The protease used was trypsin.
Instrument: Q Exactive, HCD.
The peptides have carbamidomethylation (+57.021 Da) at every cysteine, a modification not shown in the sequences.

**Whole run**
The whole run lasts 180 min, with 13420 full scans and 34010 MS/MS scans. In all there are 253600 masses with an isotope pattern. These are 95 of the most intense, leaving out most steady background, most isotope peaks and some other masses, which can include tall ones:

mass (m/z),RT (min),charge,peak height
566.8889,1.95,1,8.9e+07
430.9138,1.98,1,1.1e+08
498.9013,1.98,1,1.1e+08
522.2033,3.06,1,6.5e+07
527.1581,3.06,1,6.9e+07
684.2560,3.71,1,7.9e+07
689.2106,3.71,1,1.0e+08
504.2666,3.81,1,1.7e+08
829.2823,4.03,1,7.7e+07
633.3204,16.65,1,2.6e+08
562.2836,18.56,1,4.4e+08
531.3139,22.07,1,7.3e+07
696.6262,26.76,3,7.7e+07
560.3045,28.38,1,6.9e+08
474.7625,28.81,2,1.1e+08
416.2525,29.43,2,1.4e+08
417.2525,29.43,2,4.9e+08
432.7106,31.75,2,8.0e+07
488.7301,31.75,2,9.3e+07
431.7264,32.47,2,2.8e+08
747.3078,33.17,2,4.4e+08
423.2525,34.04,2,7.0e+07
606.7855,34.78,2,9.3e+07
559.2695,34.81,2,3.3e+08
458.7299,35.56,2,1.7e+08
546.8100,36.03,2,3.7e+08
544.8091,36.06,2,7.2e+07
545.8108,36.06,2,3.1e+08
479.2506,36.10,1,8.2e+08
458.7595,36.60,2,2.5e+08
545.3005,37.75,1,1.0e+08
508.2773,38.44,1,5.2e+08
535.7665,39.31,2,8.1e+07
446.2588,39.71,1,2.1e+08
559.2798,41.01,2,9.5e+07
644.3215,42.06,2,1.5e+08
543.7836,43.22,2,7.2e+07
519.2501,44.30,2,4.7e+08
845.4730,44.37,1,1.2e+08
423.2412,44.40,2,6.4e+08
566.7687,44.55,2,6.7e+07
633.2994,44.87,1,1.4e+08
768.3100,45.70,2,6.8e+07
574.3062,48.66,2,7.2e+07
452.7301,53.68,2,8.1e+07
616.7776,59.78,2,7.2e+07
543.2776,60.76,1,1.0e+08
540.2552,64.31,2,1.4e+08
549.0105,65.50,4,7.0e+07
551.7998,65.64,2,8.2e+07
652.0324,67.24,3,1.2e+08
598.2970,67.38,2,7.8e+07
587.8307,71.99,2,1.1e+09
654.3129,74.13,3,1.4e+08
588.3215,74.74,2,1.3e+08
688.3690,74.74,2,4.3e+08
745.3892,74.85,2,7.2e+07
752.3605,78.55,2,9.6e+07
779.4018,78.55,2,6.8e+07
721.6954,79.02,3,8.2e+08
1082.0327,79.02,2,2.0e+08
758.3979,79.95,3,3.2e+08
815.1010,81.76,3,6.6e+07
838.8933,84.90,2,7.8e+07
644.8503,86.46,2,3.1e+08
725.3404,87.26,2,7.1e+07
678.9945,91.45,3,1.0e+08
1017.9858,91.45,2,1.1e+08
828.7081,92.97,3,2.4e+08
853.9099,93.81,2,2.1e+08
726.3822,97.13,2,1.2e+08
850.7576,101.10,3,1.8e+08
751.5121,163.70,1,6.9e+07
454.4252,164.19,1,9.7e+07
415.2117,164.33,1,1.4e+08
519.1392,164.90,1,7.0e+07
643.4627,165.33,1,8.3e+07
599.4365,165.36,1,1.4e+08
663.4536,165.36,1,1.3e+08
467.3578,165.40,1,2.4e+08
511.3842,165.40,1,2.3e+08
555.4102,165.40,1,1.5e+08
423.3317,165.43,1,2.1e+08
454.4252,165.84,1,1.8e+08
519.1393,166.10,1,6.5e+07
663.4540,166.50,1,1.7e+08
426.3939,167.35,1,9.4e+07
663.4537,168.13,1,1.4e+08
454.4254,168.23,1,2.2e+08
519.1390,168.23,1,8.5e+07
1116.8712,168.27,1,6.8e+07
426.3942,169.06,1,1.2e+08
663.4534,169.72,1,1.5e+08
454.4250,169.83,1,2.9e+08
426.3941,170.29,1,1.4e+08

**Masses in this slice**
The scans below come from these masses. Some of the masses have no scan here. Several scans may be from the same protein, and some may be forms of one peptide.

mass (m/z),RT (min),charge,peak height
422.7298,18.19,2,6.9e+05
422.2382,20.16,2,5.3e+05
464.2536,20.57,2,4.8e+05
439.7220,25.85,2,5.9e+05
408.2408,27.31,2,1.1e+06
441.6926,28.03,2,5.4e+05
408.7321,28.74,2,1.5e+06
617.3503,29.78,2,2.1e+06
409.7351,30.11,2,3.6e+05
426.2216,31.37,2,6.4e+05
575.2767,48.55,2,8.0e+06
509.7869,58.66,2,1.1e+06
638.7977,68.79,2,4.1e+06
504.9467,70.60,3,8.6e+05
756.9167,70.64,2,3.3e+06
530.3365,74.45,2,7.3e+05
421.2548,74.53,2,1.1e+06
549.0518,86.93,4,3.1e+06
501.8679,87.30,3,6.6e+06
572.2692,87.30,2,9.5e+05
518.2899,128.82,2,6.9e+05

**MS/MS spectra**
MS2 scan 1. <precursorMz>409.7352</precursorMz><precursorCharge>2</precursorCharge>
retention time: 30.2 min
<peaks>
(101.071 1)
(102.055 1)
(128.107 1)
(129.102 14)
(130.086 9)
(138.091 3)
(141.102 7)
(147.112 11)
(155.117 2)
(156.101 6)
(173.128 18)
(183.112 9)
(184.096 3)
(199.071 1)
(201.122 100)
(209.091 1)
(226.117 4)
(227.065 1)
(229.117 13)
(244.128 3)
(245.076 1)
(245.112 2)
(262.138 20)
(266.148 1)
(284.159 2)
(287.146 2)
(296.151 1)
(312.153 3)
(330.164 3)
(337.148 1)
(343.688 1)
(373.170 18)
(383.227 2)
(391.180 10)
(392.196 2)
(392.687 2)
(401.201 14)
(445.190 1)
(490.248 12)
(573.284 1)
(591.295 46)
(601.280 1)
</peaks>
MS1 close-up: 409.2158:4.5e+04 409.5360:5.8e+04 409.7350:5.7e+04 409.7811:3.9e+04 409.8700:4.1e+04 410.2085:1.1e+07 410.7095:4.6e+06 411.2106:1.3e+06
Annotation: 147.112 (y1), 201.122 (b2), 330.164 (b3), 445.190 (b4), 573.284 (b5), 287.146 (b5++), 129.102 (y1-H2O), 130.086 (y1-NH3), 183.112 (b2-H2O), 312.153 (b3-H2O), 173.128 (a2), 227.065 (ED-H2O internal), 229.117 (VE internal), 244.128 (DK internal), 245.076 (ED internal), 373.170 (EDK internal), 102.055 (E immonium)
Ranked matches:
1. TVEDKVK (medium, 65%)

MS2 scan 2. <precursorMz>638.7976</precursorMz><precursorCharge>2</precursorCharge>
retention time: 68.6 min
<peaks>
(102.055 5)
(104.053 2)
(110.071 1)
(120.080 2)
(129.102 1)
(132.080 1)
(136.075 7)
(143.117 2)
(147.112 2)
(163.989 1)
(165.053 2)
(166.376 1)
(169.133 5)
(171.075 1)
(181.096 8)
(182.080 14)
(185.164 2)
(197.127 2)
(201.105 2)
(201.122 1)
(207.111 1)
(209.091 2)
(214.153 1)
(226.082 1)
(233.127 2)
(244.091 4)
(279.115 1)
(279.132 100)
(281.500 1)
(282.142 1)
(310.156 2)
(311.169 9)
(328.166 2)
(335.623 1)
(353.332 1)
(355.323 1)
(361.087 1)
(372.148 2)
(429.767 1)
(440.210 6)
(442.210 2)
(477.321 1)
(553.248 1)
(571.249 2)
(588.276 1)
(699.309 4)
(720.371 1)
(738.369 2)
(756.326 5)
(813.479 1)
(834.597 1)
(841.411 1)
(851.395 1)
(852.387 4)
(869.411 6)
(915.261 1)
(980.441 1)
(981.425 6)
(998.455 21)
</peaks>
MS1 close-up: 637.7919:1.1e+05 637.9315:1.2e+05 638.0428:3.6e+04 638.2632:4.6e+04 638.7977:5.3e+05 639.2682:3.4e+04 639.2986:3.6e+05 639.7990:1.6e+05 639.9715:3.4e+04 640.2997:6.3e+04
Annotation: no ion series assigned
Ranked matches: none found

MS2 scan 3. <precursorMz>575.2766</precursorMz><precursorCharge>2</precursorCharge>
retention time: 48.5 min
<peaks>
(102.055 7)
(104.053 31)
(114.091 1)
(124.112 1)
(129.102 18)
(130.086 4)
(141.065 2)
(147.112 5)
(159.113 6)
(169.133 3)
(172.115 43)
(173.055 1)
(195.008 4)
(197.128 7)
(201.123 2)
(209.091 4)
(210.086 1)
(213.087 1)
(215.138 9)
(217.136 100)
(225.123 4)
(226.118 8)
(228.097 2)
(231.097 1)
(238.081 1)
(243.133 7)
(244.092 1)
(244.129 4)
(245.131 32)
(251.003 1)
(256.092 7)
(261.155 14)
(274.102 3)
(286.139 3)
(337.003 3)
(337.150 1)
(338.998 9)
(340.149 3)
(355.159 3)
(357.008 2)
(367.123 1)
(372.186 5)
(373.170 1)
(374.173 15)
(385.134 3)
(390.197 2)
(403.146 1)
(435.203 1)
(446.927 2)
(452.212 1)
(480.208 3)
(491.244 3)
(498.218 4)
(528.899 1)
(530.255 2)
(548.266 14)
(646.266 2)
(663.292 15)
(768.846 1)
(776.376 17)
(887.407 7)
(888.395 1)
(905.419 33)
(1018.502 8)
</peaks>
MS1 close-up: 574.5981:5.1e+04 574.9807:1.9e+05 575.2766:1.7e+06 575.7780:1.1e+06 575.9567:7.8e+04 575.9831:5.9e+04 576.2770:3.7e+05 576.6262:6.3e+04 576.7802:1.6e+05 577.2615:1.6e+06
Annotation: 147.112 (y1), 261.155 (y2), 390.197 (y3), 491.244 (y4), 548.266 (y5), 663.292 (y6), 776.376 (y7), 905.419 (y8), 1018.502 (y9), 245.131 (b2), 374.173 (b3), 129.102 (y1-H2O), 130.086 (y1-NH3), 244.129 (y2-NH3), 372.186 (y3-H2O), 373.170 (y3-NH3), 530.255 (y5-H2O), 646.266 (y6-NH3), 887.407 (y8-H2O), 888.395 (y8-NH3), 217.136 (a2), 173.055 (DG internal), 213.087 (TE-H2O internal), 215.138 (LE-CO internal), 225.123 (LE-H2O internal), 231.097 (TE internal), 243.133 (LE internal), 244.092 (EN internal), 256.092 (DGT-H2O internal), 274.102 (DGT internal), 286.139 (LDG internal), 403.146 (DGTE internal), 102.055 (E immonium), 104.053 (M immonium)
Ranked matches:
1. MLELDGTENK (low, 55%)
2. MIELDGTENK (low, 40%)
Source protein: Enolase (W5XWA0)

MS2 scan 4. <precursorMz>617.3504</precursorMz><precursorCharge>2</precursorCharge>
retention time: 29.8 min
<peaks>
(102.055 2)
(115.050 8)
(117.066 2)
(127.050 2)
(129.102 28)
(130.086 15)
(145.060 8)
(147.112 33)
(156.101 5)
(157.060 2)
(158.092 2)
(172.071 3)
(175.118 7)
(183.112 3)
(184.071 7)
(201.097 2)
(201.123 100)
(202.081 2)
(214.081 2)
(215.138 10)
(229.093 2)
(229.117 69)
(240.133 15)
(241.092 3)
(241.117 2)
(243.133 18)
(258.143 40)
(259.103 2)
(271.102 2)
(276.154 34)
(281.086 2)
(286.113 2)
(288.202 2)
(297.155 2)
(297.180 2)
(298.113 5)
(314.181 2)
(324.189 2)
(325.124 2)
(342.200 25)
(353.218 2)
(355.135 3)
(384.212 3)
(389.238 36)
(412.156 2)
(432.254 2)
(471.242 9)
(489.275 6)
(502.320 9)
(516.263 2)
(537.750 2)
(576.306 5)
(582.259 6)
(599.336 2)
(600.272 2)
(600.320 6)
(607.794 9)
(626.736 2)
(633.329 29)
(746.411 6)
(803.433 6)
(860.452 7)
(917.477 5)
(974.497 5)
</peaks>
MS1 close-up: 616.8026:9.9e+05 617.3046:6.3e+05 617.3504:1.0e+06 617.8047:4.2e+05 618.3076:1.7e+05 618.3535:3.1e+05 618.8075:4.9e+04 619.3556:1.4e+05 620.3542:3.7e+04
Annotation: 147.112 (y1), 489.275 (b4), 576.306 (b5), 633.329 (b6), 860.452 (b8), 974.497 (b9), 129.102 (y1-H2O), 130.086 (y1-NH3)
Ranked matches:
1. KNVFSGQVNIK (low, 55%)

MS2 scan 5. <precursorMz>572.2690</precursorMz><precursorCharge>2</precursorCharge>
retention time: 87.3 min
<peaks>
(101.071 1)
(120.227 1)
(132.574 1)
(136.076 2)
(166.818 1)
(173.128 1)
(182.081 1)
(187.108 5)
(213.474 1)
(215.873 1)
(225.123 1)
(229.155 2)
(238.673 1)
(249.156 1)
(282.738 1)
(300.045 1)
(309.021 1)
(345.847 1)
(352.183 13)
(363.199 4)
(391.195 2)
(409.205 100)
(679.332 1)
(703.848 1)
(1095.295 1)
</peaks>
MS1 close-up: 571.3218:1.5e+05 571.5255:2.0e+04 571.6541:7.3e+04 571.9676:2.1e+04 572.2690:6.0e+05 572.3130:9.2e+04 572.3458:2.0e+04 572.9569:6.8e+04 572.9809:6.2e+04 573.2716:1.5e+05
Annotation: no ion series assigned
Ranked matches: unknown

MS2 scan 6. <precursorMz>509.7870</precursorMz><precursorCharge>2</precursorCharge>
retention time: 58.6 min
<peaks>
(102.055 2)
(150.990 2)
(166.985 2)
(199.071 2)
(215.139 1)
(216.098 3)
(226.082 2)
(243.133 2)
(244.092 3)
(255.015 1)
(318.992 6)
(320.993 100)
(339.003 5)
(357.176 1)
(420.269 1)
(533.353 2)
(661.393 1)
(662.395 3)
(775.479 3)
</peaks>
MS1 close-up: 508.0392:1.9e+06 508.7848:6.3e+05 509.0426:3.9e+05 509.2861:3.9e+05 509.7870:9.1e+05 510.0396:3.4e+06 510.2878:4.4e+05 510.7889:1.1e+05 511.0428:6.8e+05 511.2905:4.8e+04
Annotation: 662.395 (y5), 775.479 (y6), 244.092 (b2), 357.176 (b3), 226.082 (b2-H2O), 102.055 (a1), 216.098 (a2)
Ranked matches:
1. ENLFQLVR (low, 45%)

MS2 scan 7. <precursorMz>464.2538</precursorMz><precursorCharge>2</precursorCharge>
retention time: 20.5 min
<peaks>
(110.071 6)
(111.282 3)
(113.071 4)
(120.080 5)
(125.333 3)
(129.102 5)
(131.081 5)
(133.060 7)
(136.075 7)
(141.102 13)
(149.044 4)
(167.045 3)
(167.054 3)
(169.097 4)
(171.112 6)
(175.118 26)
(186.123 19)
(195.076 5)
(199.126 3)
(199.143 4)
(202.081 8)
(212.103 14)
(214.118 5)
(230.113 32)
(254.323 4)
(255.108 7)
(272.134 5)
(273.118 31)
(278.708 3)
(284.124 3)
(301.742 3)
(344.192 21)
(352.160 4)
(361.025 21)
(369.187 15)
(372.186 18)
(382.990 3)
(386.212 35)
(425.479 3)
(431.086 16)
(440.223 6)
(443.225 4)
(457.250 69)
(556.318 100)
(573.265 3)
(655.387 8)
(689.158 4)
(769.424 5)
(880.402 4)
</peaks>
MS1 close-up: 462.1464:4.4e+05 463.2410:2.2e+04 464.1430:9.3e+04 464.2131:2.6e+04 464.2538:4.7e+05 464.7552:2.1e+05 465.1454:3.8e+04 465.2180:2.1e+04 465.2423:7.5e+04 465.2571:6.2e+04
Annotation: 175.118 (y1), 556.318 (y6), 655.387 (y7), 202.081 (b3), 273.118 (b4), 372.186 (b5), 255.108 (b4-H2O), 344.192 (a5), 212.103 (GGP internal), 214.118 (VGG internal)
Ranked matches:
1. GGSAVGGGPLR (fairly high, 90%)

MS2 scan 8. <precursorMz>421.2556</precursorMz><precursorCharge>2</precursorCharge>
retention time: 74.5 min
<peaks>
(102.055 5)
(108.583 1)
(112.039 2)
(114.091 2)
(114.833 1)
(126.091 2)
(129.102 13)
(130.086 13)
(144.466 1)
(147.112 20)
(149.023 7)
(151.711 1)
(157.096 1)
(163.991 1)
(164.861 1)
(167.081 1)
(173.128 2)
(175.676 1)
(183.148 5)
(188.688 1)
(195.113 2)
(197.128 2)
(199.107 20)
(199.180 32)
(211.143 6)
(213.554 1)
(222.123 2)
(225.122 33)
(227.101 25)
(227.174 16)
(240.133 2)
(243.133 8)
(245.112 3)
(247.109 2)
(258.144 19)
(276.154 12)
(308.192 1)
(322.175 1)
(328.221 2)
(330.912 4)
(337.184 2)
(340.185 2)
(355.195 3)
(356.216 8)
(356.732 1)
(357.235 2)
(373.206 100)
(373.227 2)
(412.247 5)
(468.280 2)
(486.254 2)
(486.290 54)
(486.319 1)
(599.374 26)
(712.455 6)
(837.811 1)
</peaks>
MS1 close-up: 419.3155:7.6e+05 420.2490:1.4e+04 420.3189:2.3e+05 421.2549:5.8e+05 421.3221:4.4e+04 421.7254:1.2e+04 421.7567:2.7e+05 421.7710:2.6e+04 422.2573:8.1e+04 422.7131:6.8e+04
Annotation: 147.112 (y1), 276.154 (y2), 373.206 (y3), 486.290 (y4), 599.374 (y5), 243.133 (b2), 356.216 (b3), 129.102 (y1-H2O), 130.086 (y1-NH3), 258.144 (y2-H2O), 355.195 (y3-H2O), 468.280 (y4-H2O), 225.122 (b2-H2O), 328.221 (a3), 412.247 (p-H2O++), 183.148 (IP-CO internal), 199.107 (PE-CO internal), 199.180 (LI-CO internal), 211.143 (IP internal), 227.101 (PE internal), 227.174 (LI internal), 322.175 (IPE-H2O internal), 340.185 (IPE internal), 102.055 (E immonium)
Ranked matches:
1. IELIPEK (very low, 35%)
2. LELLPEK (very low, 35%)
3. EILIPEK (very low, 25%)

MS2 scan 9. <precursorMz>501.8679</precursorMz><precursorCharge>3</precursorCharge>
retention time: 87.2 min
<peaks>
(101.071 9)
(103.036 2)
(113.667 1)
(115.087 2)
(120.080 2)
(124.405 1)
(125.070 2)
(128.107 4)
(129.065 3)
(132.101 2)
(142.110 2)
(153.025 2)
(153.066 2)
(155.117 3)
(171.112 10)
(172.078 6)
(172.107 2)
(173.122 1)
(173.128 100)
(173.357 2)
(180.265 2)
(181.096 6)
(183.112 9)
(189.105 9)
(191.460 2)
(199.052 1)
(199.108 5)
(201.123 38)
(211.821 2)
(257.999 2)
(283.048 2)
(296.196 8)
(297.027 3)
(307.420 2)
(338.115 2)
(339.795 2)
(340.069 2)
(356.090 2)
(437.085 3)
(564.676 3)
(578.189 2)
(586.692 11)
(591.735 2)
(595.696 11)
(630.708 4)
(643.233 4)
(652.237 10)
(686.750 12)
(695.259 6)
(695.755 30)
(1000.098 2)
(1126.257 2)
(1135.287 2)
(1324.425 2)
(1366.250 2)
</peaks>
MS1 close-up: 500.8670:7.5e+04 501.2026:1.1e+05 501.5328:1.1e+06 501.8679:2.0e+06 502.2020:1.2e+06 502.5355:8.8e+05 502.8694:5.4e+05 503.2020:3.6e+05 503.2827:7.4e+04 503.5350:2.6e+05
Annotation: no ion series assigned
Ranked matches: no confident match

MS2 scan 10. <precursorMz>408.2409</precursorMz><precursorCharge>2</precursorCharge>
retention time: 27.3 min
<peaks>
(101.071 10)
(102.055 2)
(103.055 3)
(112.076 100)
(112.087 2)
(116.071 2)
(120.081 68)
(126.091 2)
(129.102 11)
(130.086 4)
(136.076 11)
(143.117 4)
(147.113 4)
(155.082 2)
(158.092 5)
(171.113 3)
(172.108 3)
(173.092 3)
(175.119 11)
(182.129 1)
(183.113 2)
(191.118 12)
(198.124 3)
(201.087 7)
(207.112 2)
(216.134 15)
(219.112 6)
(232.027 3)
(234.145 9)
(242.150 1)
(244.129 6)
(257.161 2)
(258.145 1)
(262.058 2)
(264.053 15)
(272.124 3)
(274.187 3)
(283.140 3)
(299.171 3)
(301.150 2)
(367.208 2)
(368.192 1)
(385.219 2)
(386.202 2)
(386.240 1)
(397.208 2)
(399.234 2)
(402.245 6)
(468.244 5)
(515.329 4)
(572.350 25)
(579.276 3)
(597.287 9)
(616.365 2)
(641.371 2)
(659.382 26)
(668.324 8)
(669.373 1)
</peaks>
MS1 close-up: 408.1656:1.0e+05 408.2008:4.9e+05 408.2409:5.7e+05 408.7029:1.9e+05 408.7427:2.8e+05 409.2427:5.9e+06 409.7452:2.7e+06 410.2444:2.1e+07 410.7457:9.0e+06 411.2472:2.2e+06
Annotation: 175.119 (y1), 515.329 (y4), 572.350 (y5), 244.129 (b2), 301.150 (b3), 158.092 (y1-NH3), 669.373 (y6-H2O), 283.140 (b3-H2O), 216.134 (a2), 399.234 (p-H2O++), 101.071 (Q immonium), 112.087 (R-NH3 immonium)
Ranked matches:
1. KDGQVLR (medium, 65%)
2. ATQINIR (very low, 10%)

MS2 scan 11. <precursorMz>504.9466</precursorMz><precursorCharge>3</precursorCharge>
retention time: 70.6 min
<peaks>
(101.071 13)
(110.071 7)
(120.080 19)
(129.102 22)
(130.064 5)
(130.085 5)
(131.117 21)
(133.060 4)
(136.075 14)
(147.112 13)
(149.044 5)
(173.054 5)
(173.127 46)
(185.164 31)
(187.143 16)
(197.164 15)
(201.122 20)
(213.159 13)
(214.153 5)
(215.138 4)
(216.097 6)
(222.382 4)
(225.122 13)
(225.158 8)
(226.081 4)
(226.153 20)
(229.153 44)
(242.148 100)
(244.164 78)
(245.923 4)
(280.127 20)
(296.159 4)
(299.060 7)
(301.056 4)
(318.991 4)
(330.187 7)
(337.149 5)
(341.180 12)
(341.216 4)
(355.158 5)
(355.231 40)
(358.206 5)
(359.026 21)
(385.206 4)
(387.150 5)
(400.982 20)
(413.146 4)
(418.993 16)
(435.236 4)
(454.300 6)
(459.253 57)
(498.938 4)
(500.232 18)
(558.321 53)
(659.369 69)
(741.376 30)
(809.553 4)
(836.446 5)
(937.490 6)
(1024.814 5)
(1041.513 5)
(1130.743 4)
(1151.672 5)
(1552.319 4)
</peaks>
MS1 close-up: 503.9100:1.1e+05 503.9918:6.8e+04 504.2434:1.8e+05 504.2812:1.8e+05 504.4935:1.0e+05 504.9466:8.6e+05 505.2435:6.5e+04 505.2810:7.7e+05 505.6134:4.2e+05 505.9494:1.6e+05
Annotation: 147.112 (y1), 244.164 (y2), 358.206 (y3), 459.253 (y4), 558.321 (y5), 659.369 (y6), 330.187 (y6++), 242.148 (b2), 355.231 (b3), 454.300 (b4), 741.376 (b7), 129.102 (y1-H2O), 130.085 (y1-NH3), 226.153 (y2-H2O), 341.180 (y3-NH3), 435.236 (y8-H2O++), 1041.513 (y10-H2O), 225.122 (b2-NH3), 836.446 (b8-H2O), 937.490 (b9-H2O), 214.153 (a2), 498.938 (p-H2O+++), 173.054 (GD internal), 173.127 (TV-CO internal), 185.164 (IV-CO internal), 187.143 (LT-CO internal), 201.122 (TV internal), 213.159 (IV internal), 215.138 (LT internal), 216.097 (TN internal), 341.216 (QIV internal), 385.206 (IVGD internal), 387.150 (VGDD internal), 101.071 (Q immonium)
Ranked matches:
1. IQIVGDDLTVTNPK (high, 99%)
Source protein: Enolase (W5XWA0)

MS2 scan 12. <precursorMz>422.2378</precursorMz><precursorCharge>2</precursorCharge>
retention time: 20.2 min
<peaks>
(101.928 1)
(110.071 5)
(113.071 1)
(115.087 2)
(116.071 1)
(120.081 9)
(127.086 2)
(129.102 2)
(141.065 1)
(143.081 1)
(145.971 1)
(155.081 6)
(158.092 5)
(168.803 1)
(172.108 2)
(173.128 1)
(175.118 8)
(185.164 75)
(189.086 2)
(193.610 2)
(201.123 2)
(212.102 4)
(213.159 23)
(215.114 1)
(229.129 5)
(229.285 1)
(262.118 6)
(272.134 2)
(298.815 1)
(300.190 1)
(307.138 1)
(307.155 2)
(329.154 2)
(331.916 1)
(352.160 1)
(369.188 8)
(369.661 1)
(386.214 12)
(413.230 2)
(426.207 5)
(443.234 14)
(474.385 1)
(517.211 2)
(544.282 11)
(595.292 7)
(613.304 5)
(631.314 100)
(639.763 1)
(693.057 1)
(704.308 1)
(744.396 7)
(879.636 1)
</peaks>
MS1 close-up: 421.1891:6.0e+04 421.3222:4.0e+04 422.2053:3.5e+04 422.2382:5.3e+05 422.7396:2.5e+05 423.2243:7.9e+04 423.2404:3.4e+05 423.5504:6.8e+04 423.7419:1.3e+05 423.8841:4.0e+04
Annotation: 175.118 (y1), 544.282 (y6), 631.314 (y7), 744.396 (y8), 213.159 (b2), 300.190 (b3), 158.092 (y1-NH3), 229.129 (y2-NH3), 613.304 (y7-H2O), 307.155 (y7-H2O++), 185.164 (a2), 413.230 (p-H2O++), 127.086 (GP-CO internal), 155.081 (GP internal), 173.128 (LS-CO internal), 201.123 (LS internal), 212.102 (GPG internal)
Ranked matches:
1. VLSGPGSAR (fairly high, 95%)

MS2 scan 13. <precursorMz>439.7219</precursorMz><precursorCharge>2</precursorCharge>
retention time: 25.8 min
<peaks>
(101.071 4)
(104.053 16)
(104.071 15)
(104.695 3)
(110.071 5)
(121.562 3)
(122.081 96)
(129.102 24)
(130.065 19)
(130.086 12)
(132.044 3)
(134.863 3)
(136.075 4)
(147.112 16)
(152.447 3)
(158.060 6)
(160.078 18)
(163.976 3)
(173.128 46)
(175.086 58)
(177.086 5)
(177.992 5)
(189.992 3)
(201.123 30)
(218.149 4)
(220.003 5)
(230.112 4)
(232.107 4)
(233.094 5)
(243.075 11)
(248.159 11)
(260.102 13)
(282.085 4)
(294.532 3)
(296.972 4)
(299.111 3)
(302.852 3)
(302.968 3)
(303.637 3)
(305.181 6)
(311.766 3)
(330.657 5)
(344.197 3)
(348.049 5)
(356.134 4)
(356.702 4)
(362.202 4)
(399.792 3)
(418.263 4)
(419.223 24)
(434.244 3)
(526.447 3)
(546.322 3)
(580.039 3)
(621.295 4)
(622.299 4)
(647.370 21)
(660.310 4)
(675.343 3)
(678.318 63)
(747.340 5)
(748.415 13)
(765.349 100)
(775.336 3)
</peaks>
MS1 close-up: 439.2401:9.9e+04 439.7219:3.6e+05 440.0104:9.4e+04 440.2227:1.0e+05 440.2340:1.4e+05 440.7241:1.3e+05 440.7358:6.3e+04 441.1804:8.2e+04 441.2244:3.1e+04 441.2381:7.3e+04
Annotation: 147.112 (y1), 621.295 (y6), 678.318 (y7), 765.349 (y8), 201.123 (b2), 129.102 (y1-H2O), 130.086 (y1-NH3), 660.310 (y7-H2O), 330.657 (y7-H2O++), 747.340 (y8-H2O), 173.128 (a2)
Ranked matches:
1. LSGSWGSGK (medium, 70%)

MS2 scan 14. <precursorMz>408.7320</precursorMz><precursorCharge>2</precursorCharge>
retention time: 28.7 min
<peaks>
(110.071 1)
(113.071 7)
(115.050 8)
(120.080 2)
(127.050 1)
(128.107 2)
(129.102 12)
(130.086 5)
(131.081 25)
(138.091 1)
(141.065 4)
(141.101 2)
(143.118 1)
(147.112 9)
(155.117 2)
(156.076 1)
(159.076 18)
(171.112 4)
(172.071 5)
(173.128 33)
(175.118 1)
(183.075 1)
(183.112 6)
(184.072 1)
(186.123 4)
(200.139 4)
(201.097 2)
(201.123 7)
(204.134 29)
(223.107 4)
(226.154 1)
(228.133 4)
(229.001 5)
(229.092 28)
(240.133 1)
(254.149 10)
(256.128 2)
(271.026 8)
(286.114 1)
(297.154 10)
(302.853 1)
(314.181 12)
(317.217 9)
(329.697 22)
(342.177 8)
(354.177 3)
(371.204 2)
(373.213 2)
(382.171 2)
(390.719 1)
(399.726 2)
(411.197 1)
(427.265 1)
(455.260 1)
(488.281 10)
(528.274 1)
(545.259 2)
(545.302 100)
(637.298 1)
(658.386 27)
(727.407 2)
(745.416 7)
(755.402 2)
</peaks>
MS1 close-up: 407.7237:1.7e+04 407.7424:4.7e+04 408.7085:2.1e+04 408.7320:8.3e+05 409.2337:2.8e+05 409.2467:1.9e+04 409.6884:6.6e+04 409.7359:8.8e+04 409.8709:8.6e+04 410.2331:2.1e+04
Annotation: 175.118 (y1), 171.112 (b2), 373.213 (b4), 545.302 (b6), 528.274 (y5-NH3), 254.149 (b3-H2O), 143.118 (a2), 399.726 (p-H2O++)
Ranked matches:
1. LGTTTAPR (very low, 20%)
2. ASNGNLLK (very low, 5%)

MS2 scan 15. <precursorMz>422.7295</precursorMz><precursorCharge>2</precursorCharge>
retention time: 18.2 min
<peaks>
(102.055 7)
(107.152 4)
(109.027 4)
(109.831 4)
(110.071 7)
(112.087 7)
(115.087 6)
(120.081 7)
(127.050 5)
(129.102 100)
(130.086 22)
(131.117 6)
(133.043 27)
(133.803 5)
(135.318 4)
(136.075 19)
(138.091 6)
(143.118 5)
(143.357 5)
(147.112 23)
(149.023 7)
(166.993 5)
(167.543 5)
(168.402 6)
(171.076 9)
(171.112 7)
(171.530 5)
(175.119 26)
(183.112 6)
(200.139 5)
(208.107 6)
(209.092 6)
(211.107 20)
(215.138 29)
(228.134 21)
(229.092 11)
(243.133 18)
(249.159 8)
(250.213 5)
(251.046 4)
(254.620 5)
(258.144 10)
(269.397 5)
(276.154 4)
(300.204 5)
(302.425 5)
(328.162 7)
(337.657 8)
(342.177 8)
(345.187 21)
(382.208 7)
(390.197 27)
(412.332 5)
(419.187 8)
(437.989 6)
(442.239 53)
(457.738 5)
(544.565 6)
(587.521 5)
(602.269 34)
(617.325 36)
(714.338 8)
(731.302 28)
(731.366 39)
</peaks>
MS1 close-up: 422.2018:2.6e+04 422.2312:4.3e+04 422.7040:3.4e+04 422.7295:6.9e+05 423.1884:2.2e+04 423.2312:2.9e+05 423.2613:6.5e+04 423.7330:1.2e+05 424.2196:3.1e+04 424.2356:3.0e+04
Annotation: 147.112 (y1), 276.154 (y2), 390.197 (y3), 617.325 (y5), 731.366 (y6), 228.134 (b2), 342.177 (b3), 129.102 (y1-H2O), 130.086 (y1-NH3), 258.144 (y2-H2O), 714.338 (y6-NH3), 211.107 (b2-NH3), 200.139 (a2), 102.055 (E immonium)
Ranked matches:
1. INNLNEK (fairly high, 95%)
Source protein: Bm4907 (Bm4907, A0A0K0JGP2)

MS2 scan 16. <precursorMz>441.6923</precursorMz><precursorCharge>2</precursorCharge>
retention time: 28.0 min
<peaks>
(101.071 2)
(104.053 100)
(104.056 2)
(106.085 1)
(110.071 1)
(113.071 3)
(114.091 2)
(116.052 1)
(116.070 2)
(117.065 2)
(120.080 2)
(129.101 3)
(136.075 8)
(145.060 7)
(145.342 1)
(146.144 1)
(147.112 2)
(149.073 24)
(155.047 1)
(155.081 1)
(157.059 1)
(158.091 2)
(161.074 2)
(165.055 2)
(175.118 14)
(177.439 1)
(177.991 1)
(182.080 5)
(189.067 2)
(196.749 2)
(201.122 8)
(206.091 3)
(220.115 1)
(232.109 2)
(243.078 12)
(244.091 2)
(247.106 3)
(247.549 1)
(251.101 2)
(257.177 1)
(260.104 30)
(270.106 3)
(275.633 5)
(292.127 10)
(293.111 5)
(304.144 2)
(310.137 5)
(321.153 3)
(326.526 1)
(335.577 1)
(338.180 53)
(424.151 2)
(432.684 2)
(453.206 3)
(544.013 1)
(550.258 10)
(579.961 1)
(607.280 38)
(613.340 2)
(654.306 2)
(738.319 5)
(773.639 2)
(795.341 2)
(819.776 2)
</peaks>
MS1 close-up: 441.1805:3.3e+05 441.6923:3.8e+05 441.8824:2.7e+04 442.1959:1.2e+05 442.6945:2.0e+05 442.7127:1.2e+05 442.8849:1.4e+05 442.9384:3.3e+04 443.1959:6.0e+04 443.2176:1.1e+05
Annotation: 175.118 (y1), 338.180 (y2), 453.206 (y3), 550.258 (y4), 275.633 (y4++), 607.280 (y5), 304.144 (y5++), 738.319 (y6), 795.341 (y7), 145.060 (b2), 158.091 (y1-NH3), 321.153 (y2-NH3), 117.065 (a2), 432.684 (p-H2O++), 155.081 (GP internal), 161.074 (GM-CO internal), 189.067 (GM internal), 270.106 (GPD internal), 104.053 (M immonium), 136.075 (Y immonium)
Ranked matches:
1. SGMGPDYR (high, 99%)
Source protein: Proteasome subunit alpha type (bma-pas-2, A0A0J9XPW0)

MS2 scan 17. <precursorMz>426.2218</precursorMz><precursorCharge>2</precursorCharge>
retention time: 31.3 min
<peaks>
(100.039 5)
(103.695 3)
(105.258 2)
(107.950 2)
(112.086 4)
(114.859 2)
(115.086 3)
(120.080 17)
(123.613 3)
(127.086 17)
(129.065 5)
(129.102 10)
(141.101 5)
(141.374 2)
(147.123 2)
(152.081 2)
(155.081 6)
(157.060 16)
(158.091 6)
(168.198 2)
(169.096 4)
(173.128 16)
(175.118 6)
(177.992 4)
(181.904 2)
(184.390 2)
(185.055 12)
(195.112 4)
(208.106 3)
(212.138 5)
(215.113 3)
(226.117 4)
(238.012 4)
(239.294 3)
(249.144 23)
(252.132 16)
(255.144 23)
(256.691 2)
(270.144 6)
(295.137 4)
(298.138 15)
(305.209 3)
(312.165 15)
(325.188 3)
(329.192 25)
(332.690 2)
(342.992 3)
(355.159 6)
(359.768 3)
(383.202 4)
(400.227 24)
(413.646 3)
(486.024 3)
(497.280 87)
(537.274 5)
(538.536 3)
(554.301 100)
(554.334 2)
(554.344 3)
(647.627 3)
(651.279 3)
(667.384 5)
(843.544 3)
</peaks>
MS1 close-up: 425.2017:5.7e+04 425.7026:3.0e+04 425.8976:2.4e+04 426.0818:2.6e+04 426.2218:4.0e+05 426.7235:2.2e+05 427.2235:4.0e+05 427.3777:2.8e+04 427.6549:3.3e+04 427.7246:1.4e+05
Annotation: 175.118 (y1), 329.192 (y3), 400.227 (y4), 497.280 (y5), 249.144 (y5++), 554.301 (y6), 298.138 (b3), 355.159 (b4), 158.091 (y1-NH3), 215.113 (y2-NH3), 312.165 (y3-NH3), 383.202 (y4-NH3), 537.274 (y6-NH3), 270.144 (a3), 127.086 (GP-CO internal), 129.065 (AG internal), 141.101 (PA-CO internal), 155.081 (GP internal), 169.096 (PA internal), 226.117 (PAG internal), 112.086 (R-NH3 immonium)
Ranked matches:
1. EPAGPAPGR (high, 99%)

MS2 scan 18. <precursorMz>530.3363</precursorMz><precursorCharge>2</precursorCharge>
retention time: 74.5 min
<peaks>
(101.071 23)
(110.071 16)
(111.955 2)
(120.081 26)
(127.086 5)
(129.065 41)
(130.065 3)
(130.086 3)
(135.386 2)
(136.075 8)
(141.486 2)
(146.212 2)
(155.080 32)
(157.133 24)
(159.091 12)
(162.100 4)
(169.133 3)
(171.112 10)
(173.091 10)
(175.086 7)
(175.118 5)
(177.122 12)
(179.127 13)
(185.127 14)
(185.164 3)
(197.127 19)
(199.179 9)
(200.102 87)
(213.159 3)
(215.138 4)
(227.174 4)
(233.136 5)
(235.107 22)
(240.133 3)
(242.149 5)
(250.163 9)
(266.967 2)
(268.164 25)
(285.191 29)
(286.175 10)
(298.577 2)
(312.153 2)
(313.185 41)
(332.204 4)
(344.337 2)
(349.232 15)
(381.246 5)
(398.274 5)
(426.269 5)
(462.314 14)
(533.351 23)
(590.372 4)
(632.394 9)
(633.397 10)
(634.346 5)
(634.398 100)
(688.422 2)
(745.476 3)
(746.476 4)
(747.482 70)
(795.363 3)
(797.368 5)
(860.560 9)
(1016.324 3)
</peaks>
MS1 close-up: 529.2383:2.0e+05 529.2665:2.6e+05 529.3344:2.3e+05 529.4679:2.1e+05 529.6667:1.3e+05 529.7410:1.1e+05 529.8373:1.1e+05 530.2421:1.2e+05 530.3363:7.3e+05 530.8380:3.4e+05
Annotation: 634.398 (y5), 747.482 (y6), 242.149 (b2), 313.185 (b3), 426.269 (b4), 130.086 (y1-NH3), 101.071 (a1), 285.191 (a3), 398.274 (a4), 120.081 (F immonium)
Ranked matches:
1. QLALFLARK (medium, 70%)

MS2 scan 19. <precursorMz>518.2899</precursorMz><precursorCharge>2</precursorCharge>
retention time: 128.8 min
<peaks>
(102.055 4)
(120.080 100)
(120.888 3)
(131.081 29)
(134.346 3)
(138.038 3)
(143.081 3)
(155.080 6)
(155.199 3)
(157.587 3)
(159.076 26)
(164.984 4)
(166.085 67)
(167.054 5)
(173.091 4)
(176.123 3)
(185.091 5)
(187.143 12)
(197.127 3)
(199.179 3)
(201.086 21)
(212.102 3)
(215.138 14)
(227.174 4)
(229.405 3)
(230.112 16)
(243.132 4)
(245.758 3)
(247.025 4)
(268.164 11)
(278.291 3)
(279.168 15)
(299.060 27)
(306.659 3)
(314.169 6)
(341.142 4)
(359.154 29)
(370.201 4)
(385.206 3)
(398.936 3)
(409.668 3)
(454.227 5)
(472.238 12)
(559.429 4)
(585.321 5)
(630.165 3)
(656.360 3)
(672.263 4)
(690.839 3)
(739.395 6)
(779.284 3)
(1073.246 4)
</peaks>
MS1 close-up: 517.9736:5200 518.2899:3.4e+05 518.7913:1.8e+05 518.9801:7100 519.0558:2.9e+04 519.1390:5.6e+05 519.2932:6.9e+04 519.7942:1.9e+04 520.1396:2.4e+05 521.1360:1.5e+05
Annotation: 166.085 (y1), 243.132 (b2), 472.238 (b4), 585.321 (b5), 454.227 (b4-H2O), 102.055 (a1), 215.138 (a2), 155.080 (TA-H2O internal), 173.091 (TA internal), 199.179 (LL-CO internal), 212.102 (QT-H2O internal), 227.174 (LL internal), 230.112 (QT internal), 120.080 (F immonium)
Ranked matches:
1. ELQTLLTAF (low, 40%)

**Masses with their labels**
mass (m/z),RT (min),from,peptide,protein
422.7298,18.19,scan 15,INNLNEK,Bm4907 (A0A0K0JGP2)
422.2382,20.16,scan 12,VLSGPGSAR,-
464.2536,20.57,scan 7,GGSAVGGGPLR,-
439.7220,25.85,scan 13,LSGSWGSGK (uncertain),-
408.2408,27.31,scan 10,KDGQVLR (uncertain),-
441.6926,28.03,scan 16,SGMGPDYR,bma-pas-2
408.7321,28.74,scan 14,LGTTTAPR (only a guess),-
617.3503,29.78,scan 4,KNVFSGQVNIK (uncertain),-
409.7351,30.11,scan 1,TVEDKVK (uncertain),-
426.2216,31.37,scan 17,EPAGPAPGR,-
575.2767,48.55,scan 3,MLELDGTENK (I or L uncertain),Enolase (W5XWA0)
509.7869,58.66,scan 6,ENLFQLVR (only a guess),-
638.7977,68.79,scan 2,unassigned,-
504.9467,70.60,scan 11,IQIVGDDLTVTNPK,Enolase (W5XWA0)
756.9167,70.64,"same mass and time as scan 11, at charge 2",IQIVGDDLTVTNPK,Enolase (W5XWA0)
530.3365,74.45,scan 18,QLALFLARK (uncertain),-
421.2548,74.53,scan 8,IELIPEK (only a guess),-
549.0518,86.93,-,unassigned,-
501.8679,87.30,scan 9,unassigned,-
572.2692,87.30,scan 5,unassigned,-
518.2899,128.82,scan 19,ELQTLLTAF (only a guess),-

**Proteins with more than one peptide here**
- Scans 3 and 11: 2 peptides of Enolase (W5XWA0). These scans cover residues 94-103 and 316-329 of its 436 residues.